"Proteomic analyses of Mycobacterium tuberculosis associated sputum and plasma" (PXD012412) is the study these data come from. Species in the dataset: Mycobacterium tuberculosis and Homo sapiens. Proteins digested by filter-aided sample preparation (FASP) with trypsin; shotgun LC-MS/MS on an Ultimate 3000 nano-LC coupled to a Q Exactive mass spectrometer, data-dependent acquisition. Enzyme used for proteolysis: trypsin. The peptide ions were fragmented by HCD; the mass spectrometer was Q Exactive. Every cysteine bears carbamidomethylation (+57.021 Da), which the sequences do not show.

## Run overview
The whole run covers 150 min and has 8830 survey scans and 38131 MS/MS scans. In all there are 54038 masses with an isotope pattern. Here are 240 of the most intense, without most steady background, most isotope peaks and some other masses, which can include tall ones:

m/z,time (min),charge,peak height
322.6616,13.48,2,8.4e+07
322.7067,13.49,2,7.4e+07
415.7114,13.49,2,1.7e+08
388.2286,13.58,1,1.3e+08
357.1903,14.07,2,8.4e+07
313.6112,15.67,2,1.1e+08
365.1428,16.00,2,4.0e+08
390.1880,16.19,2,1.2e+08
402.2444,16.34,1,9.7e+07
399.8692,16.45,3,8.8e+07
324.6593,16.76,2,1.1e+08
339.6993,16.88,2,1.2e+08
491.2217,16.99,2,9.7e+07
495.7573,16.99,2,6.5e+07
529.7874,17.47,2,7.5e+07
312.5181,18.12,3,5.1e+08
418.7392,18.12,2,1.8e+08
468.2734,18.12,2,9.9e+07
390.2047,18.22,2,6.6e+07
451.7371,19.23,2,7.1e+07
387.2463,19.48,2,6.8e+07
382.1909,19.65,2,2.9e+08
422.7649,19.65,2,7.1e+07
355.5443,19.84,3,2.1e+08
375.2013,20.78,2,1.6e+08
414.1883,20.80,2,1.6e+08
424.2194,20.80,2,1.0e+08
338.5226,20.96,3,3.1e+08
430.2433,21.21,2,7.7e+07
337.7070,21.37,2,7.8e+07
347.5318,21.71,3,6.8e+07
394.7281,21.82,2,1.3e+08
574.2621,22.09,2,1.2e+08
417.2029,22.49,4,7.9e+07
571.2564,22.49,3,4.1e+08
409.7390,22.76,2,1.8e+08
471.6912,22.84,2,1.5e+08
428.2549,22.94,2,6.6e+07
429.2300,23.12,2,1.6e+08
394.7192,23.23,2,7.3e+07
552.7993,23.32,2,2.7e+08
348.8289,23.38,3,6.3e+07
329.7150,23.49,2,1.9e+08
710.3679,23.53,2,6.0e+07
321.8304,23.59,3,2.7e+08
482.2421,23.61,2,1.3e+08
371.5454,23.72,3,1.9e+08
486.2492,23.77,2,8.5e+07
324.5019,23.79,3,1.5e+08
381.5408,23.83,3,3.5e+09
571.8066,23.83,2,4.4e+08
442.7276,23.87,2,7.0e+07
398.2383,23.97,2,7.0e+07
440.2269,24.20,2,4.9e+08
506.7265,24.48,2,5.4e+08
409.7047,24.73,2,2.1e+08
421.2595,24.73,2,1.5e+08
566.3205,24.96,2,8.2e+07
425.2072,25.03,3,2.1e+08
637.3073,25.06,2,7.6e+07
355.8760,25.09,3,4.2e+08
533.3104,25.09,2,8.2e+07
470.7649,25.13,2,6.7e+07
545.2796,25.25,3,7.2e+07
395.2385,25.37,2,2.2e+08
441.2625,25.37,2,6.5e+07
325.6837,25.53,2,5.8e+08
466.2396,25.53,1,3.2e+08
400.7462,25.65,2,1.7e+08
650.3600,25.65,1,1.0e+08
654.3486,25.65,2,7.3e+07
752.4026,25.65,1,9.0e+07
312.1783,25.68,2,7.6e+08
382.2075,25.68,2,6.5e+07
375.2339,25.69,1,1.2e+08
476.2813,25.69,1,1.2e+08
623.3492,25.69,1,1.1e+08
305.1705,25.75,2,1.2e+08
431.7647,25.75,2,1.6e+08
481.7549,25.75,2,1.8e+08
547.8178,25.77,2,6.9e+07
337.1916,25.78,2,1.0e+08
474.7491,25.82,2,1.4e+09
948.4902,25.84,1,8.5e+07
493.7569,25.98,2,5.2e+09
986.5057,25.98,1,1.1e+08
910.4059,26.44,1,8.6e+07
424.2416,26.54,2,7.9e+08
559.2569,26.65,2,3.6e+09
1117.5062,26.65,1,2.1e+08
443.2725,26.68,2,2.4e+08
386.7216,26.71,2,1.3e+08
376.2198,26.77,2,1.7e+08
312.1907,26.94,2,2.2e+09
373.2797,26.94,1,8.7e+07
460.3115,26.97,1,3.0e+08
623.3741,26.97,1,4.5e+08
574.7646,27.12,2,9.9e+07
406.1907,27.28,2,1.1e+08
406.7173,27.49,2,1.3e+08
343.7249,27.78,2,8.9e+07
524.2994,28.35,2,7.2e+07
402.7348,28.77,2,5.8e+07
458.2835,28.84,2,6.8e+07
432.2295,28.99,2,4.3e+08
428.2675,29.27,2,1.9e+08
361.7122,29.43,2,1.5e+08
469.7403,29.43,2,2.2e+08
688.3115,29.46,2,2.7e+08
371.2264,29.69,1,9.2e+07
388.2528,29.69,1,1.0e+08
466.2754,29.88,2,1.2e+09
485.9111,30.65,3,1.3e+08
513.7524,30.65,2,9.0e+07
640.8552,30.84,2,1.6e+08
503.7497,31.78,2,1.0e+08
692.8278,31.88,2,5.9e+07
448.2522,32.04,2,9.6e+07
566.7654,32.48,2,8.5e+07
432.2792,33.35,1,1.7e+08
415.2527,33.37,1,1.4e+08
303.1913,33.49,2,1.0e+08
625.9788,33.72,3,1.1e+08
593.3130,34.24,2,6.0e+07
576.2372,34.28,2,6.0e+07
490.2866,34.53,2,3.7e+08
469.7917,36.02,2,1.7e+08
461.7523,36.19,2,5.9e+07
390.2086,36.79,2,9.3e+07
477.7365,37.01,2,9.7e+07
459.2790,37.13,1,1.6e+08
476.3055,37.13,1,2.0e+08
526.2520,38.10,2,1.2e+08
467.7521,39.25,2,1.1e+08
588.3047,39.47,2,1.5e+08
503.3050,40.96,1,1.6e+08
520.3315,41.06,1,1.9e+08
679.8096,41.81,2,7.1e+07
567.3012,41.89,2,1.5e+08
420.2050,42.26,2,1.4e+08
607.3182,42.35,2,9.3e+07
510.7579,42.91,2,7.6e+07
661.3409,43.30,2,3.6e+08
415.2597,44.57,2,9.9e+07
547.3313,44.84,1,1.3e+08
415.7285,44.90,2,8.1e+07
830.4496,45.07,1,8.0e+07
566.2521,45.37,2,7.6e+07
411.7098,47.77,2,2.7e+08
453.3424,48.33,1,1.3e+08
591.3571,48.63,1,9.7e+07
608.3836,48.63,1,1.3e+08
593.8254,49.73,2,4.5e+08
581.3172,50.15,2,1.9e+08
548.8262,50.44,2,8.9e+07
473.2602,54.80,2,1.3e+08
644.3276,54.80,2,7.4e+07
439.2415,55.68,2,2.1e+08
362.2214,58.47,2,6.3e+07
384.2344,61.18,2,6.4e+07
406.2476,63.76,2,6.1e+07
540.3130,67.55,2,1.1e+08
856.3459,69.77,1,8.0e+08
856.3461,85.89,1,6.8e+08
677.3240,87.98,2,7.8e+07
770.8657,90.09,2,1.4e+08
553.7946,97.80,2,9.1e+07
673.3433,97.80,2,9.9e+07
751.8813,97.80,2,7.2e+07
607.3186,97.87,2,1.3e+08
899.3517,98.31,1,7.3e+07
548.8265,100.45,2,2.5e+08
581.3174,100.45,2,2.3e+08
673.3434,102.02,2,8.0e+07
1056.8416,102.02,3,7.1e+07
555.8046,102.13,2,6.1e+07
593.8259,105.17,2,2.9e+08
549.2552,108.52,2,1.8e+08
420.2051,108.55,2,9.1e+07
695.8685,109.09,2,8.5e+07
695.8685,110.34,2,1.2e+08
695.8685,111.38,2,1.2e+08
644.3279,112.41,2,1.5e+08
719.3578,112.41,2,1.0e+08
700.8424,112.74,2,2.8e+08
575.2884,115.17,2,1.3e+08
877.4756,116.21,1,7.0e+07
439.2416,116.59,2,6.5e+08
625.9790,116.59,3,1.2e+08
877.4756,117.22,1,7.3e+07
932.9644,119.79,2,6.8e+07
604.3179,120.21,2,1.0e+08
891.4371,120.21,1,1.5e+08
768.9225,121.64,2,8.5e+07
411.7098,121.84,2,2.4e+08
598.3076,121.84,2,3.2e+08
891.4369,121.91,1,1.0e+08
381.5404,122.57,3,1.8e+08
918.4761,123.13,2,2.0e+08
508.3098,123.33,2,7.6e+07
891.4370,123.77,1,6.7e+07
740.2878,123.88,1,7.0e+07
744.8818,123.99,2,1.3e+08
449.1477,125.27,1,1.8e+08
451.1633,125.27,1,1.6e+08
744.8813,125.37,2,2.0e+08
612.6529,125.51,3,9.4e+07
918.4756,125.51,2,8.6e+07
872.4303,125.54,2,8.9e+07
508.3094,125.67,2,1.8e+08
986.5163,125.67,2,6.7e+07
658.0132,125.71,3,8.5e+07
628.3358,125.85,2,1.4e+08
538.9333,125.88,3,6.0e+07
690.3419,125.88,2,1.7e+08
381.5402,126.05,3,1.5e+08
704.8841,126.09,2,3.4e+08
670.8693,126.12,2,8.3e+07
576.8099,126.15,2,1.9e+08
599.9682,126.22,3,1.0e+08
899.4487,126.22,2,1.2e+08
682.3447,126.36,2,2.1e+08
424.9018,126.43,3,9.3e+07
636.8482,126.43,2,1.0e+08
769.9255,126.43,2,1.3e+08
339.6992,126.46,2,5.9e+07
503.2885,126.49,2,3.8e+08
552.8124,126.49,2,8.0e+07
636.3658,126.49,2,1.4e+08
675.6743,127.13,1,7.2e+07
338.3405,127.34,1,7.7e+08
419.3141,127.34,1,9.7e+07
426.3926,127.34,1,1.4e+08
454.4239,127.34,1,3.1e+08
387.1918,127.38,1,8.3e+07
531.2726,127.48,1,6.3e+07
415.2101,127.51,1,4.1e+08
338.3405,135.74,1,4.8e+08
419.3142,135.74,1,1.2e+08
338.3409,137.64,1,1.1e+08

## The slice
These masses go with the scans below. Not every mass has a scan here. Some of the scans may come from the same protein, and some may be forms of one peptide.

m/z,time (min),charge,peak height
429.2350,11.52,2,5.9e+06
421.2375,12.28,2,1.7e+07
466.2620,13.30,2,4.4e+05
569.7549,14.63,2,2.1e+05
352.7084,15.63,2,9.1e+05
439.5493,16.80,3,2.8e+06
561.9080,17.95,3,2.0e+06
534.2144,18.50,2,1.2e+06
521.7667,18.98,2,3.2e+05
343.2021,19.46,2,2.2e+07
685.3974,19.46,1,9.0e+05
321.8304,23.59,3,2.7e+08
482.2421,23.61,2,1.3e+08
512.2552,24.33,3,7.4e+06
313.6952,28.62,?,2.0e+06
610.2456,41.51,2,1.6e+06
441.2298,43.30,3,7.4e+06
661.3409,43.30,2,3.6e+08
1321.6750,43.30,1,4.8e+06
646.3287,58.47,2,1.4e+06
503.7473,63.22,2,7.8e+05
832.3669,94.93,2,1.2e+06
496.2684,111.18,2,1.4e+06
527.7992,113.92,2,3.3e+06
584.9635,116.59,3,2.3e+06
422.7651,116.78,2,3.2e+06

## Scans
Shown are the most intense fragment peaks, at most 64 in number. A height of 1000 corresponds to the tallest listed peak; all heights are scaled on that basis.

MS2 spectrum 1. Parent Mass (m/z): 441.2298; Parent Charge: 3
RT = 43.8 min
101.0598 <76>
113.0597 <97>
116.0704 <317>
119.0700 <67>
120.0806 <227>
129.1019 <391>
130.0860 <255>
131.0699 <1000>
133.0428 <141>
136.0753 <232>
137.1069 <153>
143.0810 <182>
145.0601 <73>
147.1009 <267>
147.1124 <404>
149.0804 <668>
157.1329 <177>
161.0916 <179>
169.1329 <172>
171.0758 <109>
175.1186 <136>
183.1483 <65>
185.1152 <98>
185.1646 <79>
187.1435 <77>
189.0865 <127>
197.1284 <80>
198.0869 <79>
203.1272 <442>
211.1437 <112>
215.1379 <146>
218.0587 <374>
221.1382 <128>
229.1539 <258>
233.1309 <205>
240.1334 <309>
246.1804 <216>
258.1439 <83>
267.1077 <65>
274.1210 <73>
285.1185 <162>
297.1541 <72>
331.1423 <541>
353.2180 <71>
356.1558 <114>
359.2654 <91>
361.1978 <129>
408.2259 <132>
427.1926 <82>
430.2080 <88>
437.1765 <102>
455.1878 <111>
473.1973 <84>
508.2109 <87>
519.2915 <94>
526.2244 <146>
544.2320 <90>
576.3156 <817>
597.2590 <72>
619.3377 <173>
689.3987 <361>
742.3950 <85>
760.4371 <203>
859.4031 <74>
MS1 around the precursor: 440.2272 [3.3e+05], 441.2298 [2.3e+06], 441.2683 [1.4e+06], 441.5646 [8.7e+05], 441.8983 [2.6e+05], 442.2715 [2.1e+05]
Rank 1: STSGGTAALGCLVK, 99%
Assigned peaks:
mz,ion
129.1019,y1-H2O
130.0860,y1-NH3
133.0428,Imm-C(cam)
147.1124,y1
161.0916,a2
171.0758,b2-H2O
189.0865,b2
229.1539,y2-NH3
246.1804,y2
331.1423,LGC internal
359.2654,y3
430.2080,GCLV internal
473.1973,b6-H2O
519.2915,y4
544.2320,b7-H2O
576.3156,y5
689.3987,y6
760.4371,y7

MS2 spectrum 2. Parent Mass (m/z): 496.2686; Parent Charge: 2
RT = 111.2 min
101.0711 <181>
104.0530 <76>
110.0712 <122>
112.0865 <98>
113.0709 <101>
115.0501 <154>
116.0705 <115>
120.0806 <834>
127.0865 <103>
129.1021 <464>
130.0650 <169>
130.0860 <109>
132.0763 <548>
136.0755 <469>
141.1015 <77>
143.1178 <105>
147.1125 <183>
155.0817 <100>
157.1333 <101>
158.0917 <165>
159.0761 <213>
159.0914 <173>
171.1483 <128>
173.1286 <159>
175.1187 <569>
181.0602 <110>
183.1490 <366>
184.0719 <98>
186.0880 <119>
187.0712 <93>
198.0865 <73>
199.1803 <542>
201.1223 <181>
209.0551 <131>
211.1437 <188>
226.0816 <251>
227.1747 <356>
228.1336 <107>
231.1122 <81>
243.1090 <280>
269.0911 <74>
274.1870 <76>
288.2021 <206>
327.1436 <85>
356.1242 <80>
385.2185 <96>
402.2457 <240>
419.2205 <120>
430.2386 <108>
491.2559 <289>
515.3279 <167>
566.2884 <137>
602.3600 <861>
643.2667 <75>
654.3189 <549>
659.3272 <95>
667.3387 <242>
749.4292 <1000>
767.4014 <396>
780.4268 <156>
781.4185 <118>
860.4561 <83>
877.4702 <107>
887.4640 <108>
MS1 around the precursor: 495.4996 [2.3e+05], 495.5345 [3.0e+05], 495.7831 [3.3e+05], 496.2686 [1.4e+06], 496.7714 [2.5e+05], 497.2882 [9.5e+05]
Rank 1: NQFSLNLR, 99%
Assigned peaks:
mz,ion
101.0711,Imm-Q
112.0865,Imm-R-NH3
120.0806,Imm-F
158.0917,y1-NH3
175.1187,y1
226.0816,b2-NH3
243.1090,b2
288.2021,y2
385.2185,y3-NH3
402.2457,y3
430.2386,y7-H2O++
515.3279,y4
602.3600,y5
749.4292,y6
860.4561,y7-NH3

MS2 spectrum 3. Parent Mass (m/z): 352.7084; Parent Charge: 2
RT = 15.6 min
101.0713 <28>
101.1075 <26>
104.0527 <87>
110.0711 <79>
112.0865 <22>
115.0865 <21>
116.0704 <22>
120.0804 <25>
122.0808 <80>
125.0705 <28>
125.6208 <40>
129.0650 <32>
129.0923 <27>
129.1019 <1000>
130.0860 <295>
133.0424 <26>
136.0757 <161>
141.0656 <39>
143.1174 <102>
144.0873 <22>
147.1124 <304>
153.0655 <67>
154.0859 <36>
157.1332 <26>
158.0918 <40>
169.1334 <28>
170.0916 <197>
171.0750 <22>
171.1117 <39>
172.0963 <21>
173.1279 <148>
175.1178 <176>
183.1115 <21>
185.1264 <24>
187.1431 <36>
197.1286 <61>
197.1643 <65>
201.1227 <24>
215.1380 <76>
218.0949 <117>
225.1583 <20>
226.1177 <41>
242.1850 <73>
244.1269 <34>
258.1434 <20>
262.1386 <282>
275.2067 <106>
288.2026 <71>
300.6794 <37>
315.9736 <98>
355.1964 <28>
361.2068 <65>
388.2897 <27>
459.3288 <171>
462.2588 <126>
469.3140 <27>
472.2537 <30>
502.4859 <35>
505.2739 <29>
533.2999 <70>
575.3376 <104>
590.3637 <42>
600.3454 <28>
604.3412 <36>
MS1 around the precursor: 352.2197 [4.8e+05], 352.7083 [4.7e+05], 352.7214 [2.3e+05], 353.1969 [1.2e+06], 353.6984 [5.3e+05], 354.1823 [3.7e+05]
Rank 1: VASASIR with an M+1 precursor, 50%; or VAAVTSR with an M+1 precursor, 10%; or VAAISSR with an M+1 precursor, 10%; or something else, 30%
Another sequence also explains some of the peaks.
Assigned peaks for the first candidate:
mz,ion
112.0865,Imm-R-NH3
143.1174,a2
158.0918,y1-NH3
171.1117,b2
175.1178,y1
258.1434,b3
288.2026,y2
533.2999,y5
604.3412,y6

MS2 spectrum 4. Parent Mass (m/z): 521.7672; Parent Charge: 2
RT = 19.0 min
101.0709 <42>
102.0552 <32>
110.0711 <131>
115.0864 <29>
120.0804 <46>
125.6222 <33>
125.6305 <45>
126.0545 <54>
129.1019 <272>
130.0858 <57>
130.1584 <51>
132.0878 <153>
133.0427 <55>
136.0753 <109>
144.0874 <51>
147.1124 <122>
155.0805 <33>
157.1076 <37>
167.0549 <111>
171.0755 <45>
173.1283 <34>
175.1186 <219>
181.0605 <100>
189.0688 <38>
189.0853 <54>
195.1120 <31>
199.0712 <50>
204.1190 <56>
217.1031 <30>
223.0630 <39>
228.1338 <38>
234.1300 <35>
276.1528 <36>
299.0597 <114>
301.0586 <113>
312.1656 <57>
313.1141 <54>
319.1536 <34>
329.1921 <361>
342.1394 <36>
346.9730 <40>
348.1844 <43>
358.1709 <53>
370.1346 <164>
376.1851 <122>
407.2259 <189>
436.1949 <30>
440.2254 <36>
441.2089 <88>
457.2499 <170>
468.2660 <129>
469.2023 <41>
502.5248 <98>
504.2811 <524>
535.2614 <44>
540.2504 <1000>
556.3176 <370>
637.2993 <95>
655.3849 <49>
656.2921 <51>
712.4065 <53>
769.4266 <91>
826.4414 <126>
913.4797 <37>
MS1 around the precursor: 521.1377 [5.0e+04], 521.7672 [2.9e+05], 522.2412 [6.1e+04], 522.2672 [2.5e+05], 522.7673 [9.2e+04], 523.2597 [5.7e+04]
Rank 1: ESGGGVVQPGR, 99%
Assigned peaks:
mz,ion
101.0709,Imm-Q
102.0552,a1
157.1076,y1-H2O
175.1186,y1
189.0853,a2
199.0712,b2-H2O
312.1656,y3-NH3
313.1141,b4-H2O
329.1921,y3
370.1346,b5-H2O
440.2254,y4-NH3
457.2499,y4
469.2023,b6-H2O
556.3176,y5
655.3849,y6
712.4065,y7
769.4266,y8
826.4414,y9
913.4797,y10

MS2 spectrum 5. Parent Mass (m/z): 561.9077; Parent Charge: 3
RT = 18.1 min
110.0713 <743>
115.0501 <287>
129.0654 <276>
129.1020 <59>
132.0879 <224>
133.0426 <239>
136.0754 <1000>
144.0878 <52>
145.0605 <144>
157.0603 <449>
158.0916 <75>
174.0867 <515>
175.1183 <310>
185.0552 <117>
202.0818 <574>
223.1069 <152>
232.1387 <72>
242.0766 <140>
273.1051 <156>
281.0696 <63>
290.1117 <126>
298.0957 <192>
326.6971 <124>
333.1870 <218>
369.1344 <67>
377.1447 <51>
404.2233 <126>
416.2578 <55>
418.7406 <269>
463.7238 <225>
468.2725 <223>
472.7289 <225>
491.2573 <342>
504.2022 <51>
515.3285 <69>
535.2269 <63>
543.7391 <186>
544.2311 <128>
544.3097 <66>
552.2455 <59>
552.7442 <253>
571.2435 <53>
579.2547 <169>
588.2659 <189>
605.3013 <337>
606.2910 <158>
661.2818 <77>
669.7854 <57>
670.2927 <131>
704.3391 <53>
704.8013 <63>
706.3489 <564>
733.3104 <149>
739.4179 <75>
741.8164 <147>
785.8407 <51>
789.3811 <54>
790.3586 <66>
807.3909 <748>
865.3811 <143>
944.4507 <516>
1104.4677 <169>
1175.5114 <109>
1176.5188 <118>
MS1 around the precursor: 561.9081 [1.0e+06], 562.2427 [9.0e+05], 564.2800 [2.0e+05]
Rank 1: NSGSYACHTTNSATGR, 99%
Assigned peaks:
mz,ion
110.0713,Imm-H
133.0426,Imm-C(cam)
136.0754,Imm-Y
145.0605,SG internal
158.0916,y1-NH3
174.0867,a2
175.1183,y1
185.0552,b2-NH3
202.0818,b2
232.1387,y2
242.0766,b3-NH3
298.0957,CH internal
333.1870,y3
369.1344,ACH internal
404.2233,y4
463.7238,y9-H2O++
472.7289,y9++
491.2573,y5
543.7391,y10-H2O++
544.2311,y10-NH3++
552.7442,y10++
579.2547,y11-H2O++
588.2659,y11++
605.3013,y6
661.2818,y12-NH3++
669.7854,y12++
704.8013,y13-NH3++
706.3489,y7
733.3104,y14-NH3++
741.8164,y14++
789.3811,y8-H2O
790.3586,y8-NH3
807.3909,y8
944.4507,y9
1104.4677,y10
1175.5114,y11
1176.5188,y11 isotope

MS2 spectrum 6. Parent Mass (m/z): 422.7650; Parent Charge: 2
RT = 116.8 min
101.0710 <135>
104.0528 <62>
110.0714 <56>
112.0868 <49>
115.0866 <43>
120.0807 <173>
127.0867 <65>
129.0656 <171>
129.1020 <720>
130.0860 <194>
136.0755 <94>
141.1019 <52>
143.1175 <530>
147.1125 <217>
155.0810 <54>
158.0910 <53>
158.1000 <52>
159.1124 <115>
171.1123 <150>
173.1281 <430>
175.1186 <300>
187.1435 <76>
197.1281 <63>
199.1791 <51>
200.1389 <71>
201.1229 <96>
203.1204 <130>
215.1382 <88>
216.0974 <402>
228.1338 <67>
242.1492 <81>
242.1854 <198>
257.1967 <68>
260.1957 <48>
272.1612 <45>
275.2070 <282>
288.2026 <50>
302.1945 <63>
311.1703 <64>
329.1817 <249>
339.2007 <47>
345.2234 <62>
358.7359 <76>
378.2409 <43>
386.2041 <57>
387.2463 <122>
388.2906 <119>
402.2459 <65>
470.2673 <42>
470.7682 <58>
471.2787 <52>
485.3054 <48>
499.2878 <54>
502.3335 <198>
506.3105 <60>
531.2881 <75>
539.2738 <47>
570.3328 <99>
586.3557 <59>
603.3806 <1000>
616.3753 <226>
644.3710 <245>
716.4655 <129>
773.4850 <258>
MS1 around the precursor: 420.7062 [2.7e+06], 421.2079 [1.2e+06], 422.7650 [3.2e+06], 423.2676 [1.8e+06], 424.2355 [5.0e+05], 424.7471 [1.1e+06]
Rank 1: GALSQLKK, 98%
Assigned peaks:
mz,ion
101.0710,a2
129.0656,b2
129.1020,y1-H2O
130.0860,y1-NH3
147.1125,y1
242.1492,b3
257.1967,y2-H2O
272.1612,ALS internal
275.2070,y2
302.1945,y5++
311.1703,b4-H2O
329.1817,b4
358.7359,y6++
388.2906,y3
586.3557,y5-NH3
603.3806,y5
716.4655,y6

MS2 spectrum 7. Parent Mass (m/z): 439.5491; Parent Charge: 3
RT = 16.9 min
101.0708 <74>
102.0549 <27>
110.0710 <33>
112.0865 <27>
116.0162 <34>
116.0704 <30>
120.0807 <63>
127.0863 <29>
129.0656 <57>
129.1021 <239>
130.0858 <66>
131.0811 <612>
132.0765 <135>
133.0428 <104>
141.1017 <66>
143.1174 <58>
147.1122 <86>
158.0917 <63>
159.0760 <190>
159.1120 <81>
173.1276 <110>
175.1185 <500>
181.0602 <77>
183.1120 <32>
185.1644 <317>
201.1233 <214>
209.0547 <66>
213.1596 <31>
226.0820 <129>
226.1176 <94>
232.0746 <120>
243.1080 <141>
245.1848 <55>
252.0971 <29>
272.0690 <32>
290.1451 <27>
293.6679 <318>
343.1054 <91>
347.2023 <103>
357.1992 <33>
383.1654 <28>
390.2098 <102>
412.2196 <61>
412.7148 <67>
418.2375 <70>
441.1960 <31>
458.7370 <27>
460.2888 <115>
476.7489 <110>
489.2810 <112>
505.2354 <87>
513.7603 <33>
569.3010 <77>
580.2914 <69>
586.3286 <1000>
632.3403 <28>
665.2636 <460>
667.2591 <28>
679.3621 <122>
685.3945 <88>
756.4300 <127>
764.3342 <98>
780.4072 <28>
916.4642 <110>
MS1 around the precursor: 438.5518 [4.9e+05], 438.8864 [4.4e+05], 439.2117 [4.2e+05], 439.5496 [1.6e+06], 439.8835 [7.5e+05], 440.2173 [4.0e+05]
Rank 1: SANQCAVPAKDR, 99%
Assigned peaks:
mz,ion
101.0708,Imm-Q
112.0865,Imm-R-NH3
131.0811,a2
133.0428,Imm-C(cam)
158.0917,y1-NH3
159.0760,b2
175.1185,y1
232.0746,CA internal
243.1080,NQ internal
290.1451,y2
293.6679,y5++
383.1654,b4-H2O
412.2196,PAKD internal
418.2375,y3
458.7370,y8++
489.2810,y4
513.7603,y9-H2O++
569.3010,y5-NH3
586.3286,y5
685.3945,y6
756.4300,y7
916.4642,y8

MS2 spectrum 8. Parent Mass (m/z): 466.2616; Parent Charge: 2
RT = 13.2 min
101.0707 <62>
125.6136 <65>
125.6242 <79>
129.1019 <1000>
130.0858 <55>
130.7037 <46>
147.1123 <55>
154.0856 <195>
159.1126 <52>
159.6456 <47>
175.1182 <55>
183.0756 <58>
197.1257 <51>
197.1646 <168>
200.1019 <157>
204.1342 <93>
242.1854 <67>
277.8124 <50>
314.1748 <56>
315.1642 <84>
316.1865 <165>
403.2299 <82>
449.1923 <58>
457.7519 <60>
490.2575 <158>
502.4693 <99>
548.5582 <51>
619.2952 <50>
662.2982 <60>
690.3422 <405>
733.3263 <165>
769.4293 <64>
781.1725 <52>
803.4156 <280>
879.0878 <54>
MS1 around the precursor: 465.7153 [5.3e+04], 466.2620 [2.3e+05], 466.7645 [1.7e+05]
Rank 1: KLAESAQGK, 99%
Assigned peaks:
mz,ion
101.0707,Imm-Q
129.1019,y1-H2O
130.0858,y1-NH3
147.1123,y1
204.1342,y2
242.1854,b2
315.1642,y3-NH3
403.2299,y4
457.7519,parent-NH3++
490.2575,y5
619.2952,y6
690.3422,y7
803.4156,y8

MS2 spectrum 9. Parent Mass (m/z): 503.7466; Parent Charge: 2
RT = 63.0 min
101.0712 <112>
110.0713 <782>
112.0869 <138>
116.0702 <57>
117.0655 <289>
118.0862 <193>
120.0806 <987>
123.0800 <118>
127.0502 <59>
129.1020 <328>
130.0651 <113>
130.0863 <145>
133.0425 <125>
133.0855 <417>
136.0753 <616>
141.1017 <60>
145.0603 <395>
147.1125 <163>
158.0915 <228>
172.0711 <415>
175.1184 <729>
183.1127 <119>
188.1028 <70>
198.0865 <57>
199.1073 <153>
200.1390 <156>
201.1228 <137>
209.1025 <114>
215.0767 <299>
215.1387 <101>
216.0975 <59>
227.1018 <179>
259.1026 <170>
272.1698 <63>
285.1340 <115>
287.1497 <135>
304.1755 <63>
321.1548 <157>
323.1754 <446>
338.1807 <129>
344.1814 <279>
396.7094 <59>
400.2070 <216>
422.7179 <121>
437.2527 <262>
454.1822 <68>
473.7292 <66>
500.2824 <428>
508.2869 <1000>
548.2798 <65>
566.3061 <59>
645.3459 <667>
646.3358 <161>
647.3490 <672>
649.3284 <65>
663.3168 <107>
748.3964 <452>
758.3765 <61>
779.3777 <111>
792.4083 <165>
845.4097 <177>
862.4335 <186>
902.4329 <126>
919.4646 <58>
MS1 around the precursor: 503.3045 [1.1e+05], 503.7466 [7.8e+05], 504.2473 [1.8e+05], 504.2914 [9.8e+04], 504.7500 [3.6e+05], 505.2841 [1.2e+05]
Rank 1: [Carbamyl]-GNFHAVYR, 85%; or something else, 15%
Assigned peaks:
mz,ion
110.0713,Imm-H
112.0869,Imm-R-NH3
120.0806,Imm-F
136.0753,Imm-Y
158.0915,y1-NH3
175.1184,y1
209.1025,HA internal
215.0767,b2
285.1340,FH internal
321.1548,y2-NH3
323.1754,y5++
338.1807,y2
396.7094,y6++
437.2527,y3
508.2869,y4
645.3459,y5
792.4083,y6

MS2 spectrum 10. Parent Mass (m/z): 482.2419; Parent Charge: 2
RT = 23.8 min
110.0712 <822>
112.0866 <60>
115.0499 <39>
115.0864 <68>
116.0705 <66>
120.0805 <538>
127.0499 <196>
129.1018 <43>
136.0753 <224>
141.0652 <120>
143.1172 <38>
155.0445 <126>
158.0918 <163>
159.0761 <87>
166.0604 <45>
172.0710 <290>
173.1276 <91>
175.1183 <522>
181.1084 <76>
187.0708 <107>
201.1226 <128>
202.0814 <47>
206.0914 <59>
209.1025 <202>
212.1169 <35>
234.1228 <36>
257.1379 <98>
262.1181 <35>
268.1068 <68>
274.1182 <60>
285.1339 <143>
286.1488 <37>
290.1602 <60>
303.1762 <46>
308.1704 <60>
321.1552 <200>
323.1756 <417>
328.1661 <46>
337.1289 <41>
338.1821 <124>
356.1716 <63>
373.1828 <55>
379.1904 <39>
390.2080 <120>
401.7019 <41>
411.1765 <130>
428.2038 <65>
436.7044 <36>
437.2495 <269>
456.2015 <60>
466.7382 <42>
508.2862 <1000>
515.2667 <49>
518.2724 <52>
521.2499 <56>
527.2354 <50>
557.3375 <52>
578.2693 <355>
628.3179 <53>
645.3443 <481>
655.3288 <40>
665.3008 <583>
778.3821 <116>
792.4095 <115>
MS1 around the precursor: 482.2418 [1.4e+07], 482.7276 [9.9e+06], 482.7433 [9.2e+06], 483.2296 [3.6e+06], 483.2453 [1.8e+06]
Compared with scan 9, the neutral mass is about 43.01 Da lighter. The peaks in common include that scan's y1, y2, y3, y4, y5, y5++ and y6. Moved by the same mass: scan 9's b2 to 172.0710.
Rank 1: GNFHAVYR, 99%
Assigned peaks:
mz,ion
110.0712,Imm-H
112.0866,Imm-R-NH3
120.0805,Imm-F
136.0753,Imm-Y
155.0445,b2-NH3
158.0918,y1-NH3
172.0710,b2
175.1183,y1
181.1084,HA-CO internal
209.1025,HA internal
234.1228,NF-CO internal
257.1379,FH-CO internal
262.1181,NF internal
285.1339,FH internal
308.1704,HAV internal
321.1552,y2-NH3
323.1756,y5++
338.1821,y2
356.1716,FHA internal
428.2038,a4
437.2495,y3
456.2015,b4
508.2862,y4
527.2354,b5
628.3179,y5-NH3
645.3443,y5
792.4095,y6
Looks chimeric with: ADLSGMSGAR, 2+, precursor 482.73. Ions: b2 187.0708, y3 303.1762, y4 390.2080, y5 521.2499, y6 578.2693, y7 665.3008, y8 778.3821

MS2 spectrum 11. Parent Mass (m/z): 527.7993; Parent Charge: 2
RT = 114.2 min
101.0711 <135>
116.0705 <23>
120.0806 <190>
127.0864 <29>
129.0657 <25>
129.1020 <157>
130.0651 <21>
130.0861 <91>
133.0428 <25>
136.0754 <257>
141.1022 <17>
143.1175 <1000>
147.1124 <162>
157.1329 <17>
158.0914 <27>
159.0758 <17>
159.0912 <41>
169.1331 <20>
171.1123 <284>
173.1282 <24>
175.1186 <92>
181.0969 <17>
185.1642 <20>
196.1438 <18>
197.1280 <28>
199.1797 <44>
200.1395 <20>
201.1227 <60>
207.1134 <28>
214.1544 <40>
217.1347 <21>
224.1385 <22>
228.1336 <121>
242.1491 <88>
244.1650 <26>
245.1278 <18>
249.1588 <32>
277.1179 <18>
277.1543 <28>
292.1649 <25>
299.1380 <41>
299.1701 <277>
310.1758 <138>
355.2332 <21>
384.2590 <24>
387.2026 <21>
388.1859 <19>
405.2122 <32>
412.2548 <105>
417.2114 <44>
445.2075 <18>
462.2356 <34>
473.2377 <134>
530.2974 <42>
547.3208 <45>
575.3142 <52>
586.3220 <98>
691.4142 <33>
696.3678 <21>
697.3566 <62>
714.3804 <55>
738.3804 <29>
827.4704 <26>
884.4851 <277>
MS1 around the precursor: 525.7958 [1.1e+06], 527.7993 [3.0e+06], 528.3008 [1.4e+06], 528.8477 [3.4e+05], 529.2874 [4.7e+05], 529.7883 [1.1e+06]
Rank 1: AVGLQLYYK, 99%
Assigned peaks:
mz,ion
101.0711,Imm-Q
129.1020,y1-H2O
130.0861,y1-NH3
136.0754,Imm-Y
143.1175,a2
147.1124,y1
171.1123,b2
200.1395,a3
214.1544,LQ-CO internal
228.1336,b3
242.1491,LQ internal
249.1588,LY-CO internal
277.1543,LY internal
292.1649,y2-H2O
299.1701,GLQ internal
310.1758,y2
355.2332,LQL internal
405.2122,QLY internal
412.2548,GLQL internal
473.2377,y3
586.3220,y4
697.3566,y5-NH3
714.3804,y5
827.4704,y6
884.4851,y7

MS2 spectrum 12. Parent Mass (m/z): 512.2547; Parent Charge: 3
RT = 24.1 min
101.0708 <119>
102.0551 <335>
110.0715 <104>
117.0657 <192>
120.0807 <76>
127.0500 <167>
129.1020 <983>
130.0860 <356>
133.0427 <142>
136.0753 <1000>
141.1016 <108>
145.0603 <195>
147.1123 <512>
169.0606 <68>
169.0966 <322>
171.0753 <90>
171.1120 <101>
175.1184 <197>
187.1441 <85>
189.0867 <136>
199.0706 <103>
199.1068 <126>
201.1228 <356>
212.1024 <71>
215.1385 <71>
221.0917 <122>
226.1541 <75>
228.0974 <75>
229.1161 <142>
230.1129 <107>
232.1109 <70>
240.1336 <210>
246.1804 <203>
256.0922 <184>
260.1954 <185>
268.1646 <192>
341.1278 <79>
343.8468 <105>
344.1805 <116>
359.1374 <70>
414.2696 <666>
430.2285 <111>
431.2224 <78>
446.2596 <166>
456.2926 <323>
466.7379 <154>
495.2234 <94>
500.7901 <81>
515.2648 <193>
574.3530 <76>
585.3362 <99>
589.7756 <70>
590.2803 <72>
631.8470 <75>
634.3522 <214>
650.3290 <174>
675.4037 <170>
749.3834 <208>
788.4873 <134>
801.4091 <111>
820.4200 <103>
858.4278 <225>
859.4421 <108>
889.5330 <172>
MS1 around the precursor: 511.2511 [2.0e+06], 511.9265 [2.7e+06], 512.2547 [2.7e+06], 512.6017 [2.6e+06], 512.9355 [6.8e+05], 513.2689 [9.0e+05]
Rank 1: VEKPTCAN[Deamidated]GYPAVK, 99%
Assigned peaks:
mz,ion
102.0551,Imm-E
129.1020,y1-H2O
130.0860,y1-NH3
133.0427,Imm-C(cam)
136.0753,Imm-Y
147.1123,y1
201.1228,a2
229.1161,b2
246.1804,y2
268.1646,PAV internal
341.1278,PTC-H2O internal
359.1374,PTC internal
414.2696,y4
589.7756,y11++
590.2803,y11++ isotope
634.3522,y6
749.3834,y7
820.4200,y8

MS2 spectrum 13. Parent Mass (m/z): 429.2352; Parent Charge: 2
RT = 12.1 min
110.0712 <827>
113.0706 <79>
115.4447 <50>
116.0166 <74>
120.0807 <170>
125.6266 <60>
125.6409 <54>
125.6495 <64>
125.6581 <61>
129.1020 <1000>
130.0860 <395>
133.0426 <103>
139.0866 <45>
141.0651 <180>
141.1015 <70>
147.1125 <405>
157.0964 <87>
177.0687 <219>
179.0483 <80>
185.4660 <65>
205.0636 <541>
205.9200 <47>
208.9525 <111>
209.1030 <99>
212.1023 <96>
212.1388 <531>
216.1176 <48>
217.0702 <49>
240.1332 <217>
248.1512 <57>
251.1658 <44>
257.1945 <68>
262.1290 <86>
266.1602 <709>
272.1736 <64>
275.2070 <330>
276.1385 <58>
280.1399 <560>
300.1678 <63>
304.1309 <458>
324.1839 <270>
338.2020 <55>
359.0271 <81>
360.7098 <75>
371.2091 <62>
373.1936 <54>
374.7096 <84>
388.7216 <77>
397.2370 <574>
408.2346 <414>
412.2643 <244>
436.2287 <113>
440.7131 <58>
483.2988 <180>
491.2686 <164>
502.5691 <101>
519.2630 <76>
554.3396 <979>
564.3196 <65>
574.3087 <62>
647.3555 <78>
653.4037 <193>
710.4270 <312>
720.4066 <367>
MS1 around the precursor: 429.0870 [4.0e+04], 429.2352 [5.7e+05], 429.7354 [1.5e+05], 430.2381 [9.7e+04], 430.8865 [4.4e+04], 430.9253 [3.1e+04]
Rank 1: M[Oxidation]GVAAHKK, 99%
Assigned peaks:
mz,ion
110.0712,Imm-H
129.1020,y1-H2O
130.0860,y1-NH3
141.0651,b2-CH4SO
147.1125,y1
177.0687,a2
205.0636,b2
240.1332,b3-CH4SO
257.1945,y2-H2O
275.2070,y2
276.1385,a3
280.1399,AAH internal
304.1309,b3
397.2370,parent-CH4SO++
408.2346,AAHK internal
412.2643,y3
483.2988,y4
519.2630,b6-CH4SO
554.3396,y5
647.3555,b7-CH4SO
653.4037,y6
710.4270,y7

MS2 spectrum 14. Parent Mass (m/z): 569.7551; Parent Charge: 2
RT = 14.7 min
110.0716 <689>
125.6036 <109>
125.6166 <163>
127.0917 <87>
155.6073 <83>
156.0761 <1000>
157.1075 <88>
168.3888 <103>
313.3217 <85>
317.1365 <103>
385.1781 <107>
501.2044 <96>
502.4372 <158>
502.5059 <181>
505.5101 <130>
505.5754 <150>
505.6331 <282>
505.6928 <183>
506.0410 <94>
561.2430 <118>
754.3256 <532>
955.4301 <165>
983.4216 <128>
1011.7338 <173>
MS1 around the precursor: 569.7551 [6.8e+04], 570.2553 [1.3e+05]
Rank 1: RCPAPGDTQH, 55%; or something else, 45%
Assigned peaks:
mz,ion
110.0716,Imm-H
156.0761,y1
317.1365,b2
385.1781,y3
561.2430,parent-NH3++
754.3256,b7
955.4301,a9
983.4216,b9

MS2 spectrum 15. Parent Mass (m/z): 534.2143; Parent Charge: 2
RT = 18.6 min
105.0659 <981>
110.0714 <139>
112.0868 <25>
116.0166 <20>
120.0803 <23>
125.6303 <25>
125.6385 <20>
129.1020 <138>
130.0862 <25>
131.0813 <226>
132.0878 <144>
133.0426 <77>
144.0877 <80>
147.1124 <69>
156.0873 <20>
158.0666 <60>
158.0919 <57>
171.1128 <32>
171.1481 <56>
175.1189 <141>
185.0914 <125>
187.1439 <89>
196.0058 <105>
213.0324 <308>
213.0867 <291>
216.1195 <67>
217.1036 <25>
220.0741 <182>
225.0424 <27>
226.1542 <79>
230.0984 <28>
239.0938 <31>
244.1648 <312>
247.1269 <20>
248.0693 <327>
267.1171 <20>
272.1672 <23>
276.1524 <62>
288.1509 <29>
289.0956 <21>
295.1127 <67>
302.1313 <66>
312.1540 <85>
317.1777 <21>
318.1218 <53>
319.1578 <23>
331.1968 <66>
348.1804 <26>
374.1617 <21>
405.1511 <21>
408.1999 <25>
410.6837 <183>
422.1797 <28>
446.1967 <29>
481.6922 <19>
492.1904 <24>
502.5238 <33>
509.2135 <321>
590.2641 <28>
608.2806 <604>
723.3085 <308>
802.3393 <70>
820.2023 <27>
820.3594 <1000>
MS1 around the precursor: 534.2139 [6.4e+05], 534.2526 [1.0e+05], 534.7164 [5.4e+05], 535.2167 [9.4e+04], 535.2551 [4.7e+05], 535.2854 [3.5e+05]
Rank 1: no confident match

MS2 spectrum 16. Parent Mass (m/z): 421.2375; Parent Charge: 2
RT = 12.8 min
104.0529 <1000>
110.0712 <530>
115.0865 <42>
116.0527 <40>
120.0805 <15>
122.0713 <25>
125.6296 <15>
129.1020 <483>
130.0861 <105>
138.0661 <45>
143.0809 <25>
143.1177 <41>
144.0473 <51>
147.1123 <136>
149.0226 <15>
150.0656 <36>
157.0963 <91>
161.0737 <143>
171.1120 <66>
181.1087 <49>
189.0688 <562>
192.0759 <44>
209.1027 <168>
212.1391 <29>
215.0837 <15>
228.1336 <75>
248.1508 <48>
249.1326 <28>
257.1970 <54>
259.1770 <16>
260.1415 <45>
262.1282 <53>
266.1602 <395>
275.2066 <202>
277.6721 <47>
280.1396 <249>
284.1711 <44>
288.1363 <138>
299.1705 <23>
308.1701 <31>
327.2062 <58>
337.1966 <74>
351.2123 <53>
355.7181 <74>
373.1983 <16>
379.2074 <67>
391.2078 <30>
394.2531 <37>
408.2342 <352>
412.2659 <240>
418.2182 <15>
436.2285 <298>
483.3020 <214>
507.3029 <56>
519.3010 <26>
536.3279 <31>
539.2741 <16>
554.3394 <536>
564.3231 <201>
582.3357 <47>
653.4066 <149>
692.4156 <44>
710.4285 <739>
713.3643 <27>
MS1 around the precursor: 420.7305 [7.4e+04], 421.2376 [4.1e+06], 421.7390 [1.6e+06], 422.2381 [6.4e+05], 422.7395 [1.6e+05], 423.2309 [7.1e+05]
Against scan 13, the neutral mass is about 16.00 Da lighter. The peaks in common include scan 13's y1, y2, y3, y4, y5, y6 and y7. Shifted by that mass: scan 13's b2 to 189.0688, b3 to 288.1363.
Rank 1: MGVAAHKK, 99%
Assigned peaks:
mz,ion
104.0529,Imm-M
110.0712,Imm-H
115.0865,AA-CO internal
129.1020,y1-H2O
130.0861,y1-NH3
143.0809,AA internal
143.1177,VA-CO internal
147.1123,y1
157.0963,GV internal
161.0737,a2
171.1120,VA internal
181.1087,AH-CO internal
189.0688,b2
209.1027,AH internal
228.1336,GVA internal
257.1970,y2-H2O
260.1415,a3
266.1602,HK internal
275.2066,y2
277.6721,y5++
280.1396,AAH internal
288.1363,b3
299.1705,GVAA internal
327.2062,y6++
337.1966,AHK internal
355.7181,y7++
379.2074,VAAH internal
394.2531,y3-H2O
408.2342,AAHK internal
412.2659,y3
483.3020,y4
554.3394,y5
653.4066,y6
710.4285,y7

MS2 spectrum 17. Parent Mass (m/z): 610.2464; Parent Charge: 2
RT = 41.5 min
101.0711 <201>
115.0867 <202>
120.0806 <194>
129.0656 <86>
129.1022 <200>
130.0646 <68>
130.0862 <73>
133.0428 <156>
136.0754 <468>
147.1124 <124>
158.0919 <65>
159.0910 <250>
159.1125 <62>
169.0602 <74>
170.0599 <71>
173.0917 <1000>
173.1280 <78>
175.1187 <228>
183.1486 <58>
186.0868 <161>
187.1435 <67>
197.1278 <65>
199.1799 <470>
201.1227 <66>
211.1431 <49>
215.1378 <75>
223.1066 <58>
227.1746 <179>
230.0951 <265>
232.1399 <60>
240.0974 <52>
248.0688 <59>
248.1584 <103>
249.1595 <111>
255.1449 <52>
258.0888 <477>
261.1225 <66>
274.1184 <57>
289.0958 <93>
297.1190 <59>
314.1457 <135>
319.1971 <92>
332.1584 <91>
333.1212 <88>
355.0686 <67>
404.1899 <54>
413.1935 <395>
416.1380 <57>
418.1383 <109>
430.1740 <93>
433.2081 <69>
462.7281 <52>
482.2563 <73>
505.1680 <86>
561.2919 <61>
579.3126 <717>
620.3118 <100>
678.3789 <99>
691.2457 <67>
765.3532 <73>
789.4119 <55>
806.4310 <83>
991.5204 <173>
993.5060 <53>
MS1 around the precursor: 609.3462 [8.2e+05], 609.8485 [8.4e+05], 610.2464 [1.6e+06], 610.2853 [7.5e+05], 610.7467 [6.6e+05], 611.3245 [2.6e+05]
Rank 1: WSCQEVPCPG, 99%
Assigned peaks:
mz,ion
101.0711,Imm-Q
133.0428,Imm-C(cam)
159.0910,Imm-W
173.0917,y2
274.1184,b2
333.1212,y3
416.1380,b3-H2O
430.1740,y4
691.2457,b5

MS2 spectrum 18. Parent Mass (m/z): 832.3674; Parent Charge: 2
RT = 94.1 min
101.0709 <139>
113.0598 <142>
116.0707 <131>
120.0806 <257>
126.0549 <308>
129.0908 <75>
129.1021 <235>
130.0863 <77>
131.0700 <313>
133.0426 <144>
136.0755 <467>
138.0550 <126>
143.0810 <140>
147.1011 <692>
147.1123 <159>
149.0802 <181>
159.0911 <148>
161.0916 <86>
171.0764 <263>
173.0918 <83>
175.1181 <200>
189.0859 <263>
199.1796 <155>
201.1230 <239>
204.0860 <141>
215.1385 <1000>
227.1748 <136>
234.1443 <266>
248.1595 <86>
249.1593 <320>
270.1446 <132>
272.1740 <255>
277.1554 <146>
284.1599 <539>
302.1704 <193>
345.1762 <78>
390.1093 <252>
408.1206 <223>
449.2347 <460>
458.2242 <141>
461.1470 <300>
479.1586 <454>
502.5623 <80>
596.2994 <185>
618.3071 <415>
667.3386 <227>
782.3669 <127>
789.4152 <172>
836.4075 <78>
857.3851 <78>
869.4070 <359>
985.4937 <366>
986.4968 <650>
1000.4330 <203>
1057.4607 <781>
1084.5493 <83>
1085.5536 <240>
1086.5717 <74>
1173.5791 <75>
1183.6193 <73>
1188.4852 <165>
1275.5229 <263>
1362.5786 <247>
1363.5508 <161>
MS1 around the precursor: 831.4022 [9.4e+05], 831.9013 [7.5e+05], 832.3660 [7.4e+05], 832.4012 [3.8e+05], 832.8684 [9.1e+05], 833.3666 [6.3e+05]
Rank 1: STLSSMGMSDAFSQSK, 99%
Assigned peaks:
mz,ion
101.0709,Imm-Q
120.0806,Imm-F
129.1021,y1-H2O
130.0863,y1-NH3
147.1123,y1
161.0916,a2
171.0764,b2-H2O
189.0859,b2
234.1443,y2
284.1599,b3-H2O
302.1704,b3
345.1762,y3-NH3
449.2347,y4
458.2242,b5-H2O
596.2994,y5
667.3386,y6
782.3669,y7
869.4070,y8
1000.4330,y9
1057.4607,y10
1188.4852,y11
1275.5229,y12
1362.5786,y13

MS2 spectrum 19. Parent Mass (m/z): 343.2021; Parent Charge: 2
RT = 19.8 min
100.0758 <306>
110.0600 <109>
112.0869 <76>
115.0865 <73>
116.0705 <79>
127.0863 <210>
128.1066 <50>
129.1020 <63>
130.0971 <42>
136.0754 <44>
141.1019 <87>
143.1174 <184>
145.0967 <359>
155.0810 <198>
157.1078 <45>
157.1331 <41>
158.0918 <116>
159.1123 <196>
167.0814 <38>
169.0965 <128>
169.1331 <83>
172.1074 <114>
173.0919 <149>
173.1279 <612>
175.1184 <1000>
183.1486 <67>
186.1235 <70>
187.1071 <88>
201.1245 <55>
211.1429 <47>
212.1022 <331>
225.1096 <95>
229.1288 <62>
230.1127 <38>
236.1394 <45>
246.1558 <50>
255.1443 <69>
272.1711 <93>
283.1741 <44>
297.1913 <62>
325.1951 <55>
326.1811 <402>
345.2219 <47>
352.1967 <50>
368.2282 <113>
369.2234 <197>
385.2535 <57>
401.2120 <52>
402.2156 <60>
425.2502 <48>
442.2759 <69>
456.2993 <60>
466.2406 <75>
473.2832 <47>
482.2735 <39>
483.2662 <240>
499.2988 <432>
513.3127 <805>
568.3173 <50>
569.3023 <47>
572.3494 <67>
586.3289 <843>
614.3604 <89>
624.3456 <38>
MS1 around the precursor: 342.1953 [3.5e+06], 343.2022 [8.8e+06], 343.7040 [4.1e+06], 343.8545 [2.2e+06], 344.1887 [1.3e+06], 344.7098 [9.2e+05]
Rank 1: VSGGPIR, 95%
Assigned peaks:
mz,ion
112.0869,Imm-R-NH3
157.1078,y1-H2O
158.0918,y1-NH3
159.1123,a2
169.0965,b2-H2O
175.1184,y1
187.1071,b2
212.1022,GGP internal
368.2282,y3-NH3
385.2535,y3
425.2502,y4-NH3
442.2759,y4
482.2735,y5-NH3
499.2988,y5
568.3173,y6-H2O
569.3023,y6-NH3
586.3289,y6

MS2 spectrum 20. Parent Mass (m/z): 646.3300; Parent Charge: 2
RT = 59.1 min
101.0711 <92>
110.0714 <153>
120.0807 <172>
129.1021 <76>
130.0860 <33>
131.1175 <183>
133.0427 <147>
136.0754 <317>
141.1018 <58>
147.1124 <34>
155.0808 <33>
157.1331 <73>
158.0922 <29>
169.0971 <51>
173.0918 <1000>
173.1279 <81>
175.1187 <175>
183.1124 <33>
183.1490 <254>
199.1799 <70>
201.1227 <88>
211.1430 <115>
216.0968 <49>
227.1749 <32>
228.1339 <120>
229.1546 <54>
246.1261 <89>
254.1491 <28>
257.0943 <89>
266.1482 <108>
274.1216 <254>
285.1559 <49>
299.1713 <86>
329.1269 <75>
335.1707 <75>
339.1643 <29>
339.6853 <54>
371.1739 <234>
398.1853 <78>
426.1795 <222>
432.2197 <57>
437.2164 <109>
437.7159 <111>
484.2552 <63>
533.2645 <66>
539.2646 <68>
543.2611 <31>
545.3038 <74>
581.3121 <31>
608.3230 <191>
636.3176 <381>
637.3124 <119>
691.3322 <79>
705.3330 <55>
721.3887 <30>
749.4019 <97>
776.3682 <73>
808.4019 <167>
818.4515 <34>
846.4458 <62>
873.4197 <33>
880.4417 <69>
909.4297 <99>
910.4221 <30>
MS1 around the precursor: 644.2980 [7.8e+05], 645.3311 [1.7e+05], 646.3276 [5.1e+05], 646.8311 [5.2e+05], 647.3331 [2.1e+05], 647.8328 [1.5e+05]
Rank 1: LCPLPPACPLPG, 99%
Assigned peaks:
mz,ion
133.0427,Imm-C(cam)
155.0808,y2-H2O
173.0918,y2
246.1261,a2
266.1482,PPA internal
274.1216,b2
329.1269,PAC internal
371.1739,b3
426.1795,PPAC internal
484.2552,b4
539.2646,PACPL internal
543.2611,y5
581.3121,b5
636.3176,PLPPAC internal
749.4019,b7
808.4019,y8
909.4297,b8

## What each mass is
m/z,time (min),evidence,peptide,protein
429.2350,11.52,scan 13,M[Oxidation]GVAAHKK,S100A8
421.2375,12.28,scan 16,MGVAAHKK,S100A8
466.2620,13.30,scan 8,KLAESAQGK,SERPINB10
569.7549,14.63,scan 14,RCPAPGDTQH (uncertain),"MUC5AC, if the peptide is right"
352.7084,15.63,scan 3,VASASIR with an M+1 precursor (uncertain),-
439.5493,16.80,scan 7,SANQCAVPAKDR,TFF3
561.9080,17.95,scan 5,NSGSYACHTTNSATGR,CEACAM8
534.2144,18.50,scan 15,unknown,-
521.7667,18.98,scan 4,ESGGGVVQPGR,IGHV3-30-5 (or a close relative)
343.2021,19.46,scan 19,VSGGPIR,Immunoglobulin delta heavy chain (P0DOX3)
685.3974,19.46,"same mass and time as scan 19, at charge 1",VSGGPIR,Immunoglobulin delta heavy chain (P0DOX3)
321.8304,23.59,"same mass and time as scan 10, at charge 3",GNFHAVYR,S100A8
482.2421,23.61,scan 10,GNFHAVYR,S100A8
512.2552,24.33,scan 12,VEKPTCAN[Deamidated]GYPAVK,MUC5AC
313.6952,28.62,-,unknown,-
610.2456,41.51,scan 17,WSCQEVPCPG,MUC5AC
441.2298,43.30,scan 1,STSGGTAALGCLVK,Immunoglobulin gamma-1 heavy chain (P0DOX5) (or a close relative)
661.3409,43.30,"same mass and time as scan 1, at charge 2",STSGGTAALGCLVK,Immunoglobulin gamma-1 heavy chain (P0DOX5) (or a close relative)
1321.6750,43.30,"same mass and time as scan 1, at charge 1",STSGGTAALGCLVK,Immunoglobulin gamma-1 heavy chain (P0DOX5) (or a close relative)
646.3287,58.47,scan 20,LCPLPPACPLPG,MUC5AC
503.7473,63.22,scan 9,[Carbamyl]-GNFHAVYR,S100A8
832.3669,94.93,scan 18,STLSSMGMSDAFSQSK,SERPINB10
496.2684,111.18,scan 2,NQFSLNLR,Immunoglobulin delta heavy chain (P0DOX3)
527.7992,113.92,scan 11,AVGLQLYYK,SERPINB10
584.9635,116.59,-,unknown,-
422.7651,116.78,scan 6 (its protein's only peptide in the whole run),GALSQLKK,KERA (rests on one peptide)

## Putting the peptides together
- Scans 2 and 19: 2 peptides of Immunoglobulin delta heavy chain (P0DOX3). These scans cover residues 24-30 and 78-85 of its 512 residues.
- Scans 8, 11 and 18: 3 peptides of Serpin B10 (SERPINB10, P48595). These scans cover residues 18-26, 236-244 and 304-319 of its 397 residues.
- Scans 9, 10, 13 and 16: 2 peptides of Protein S100-A8 (S100A8, P05109). These scans cover residues 24-31 and 78-85 of its 93 residues.
- Scans 12, 17 and 20: 3 peptides of Mucin-5AC (MUC5AC, P98088). These scans cover residues 423-432, 4891-4904 and 5314-5325 of its 5654 residues. Scan 14 may belong here too.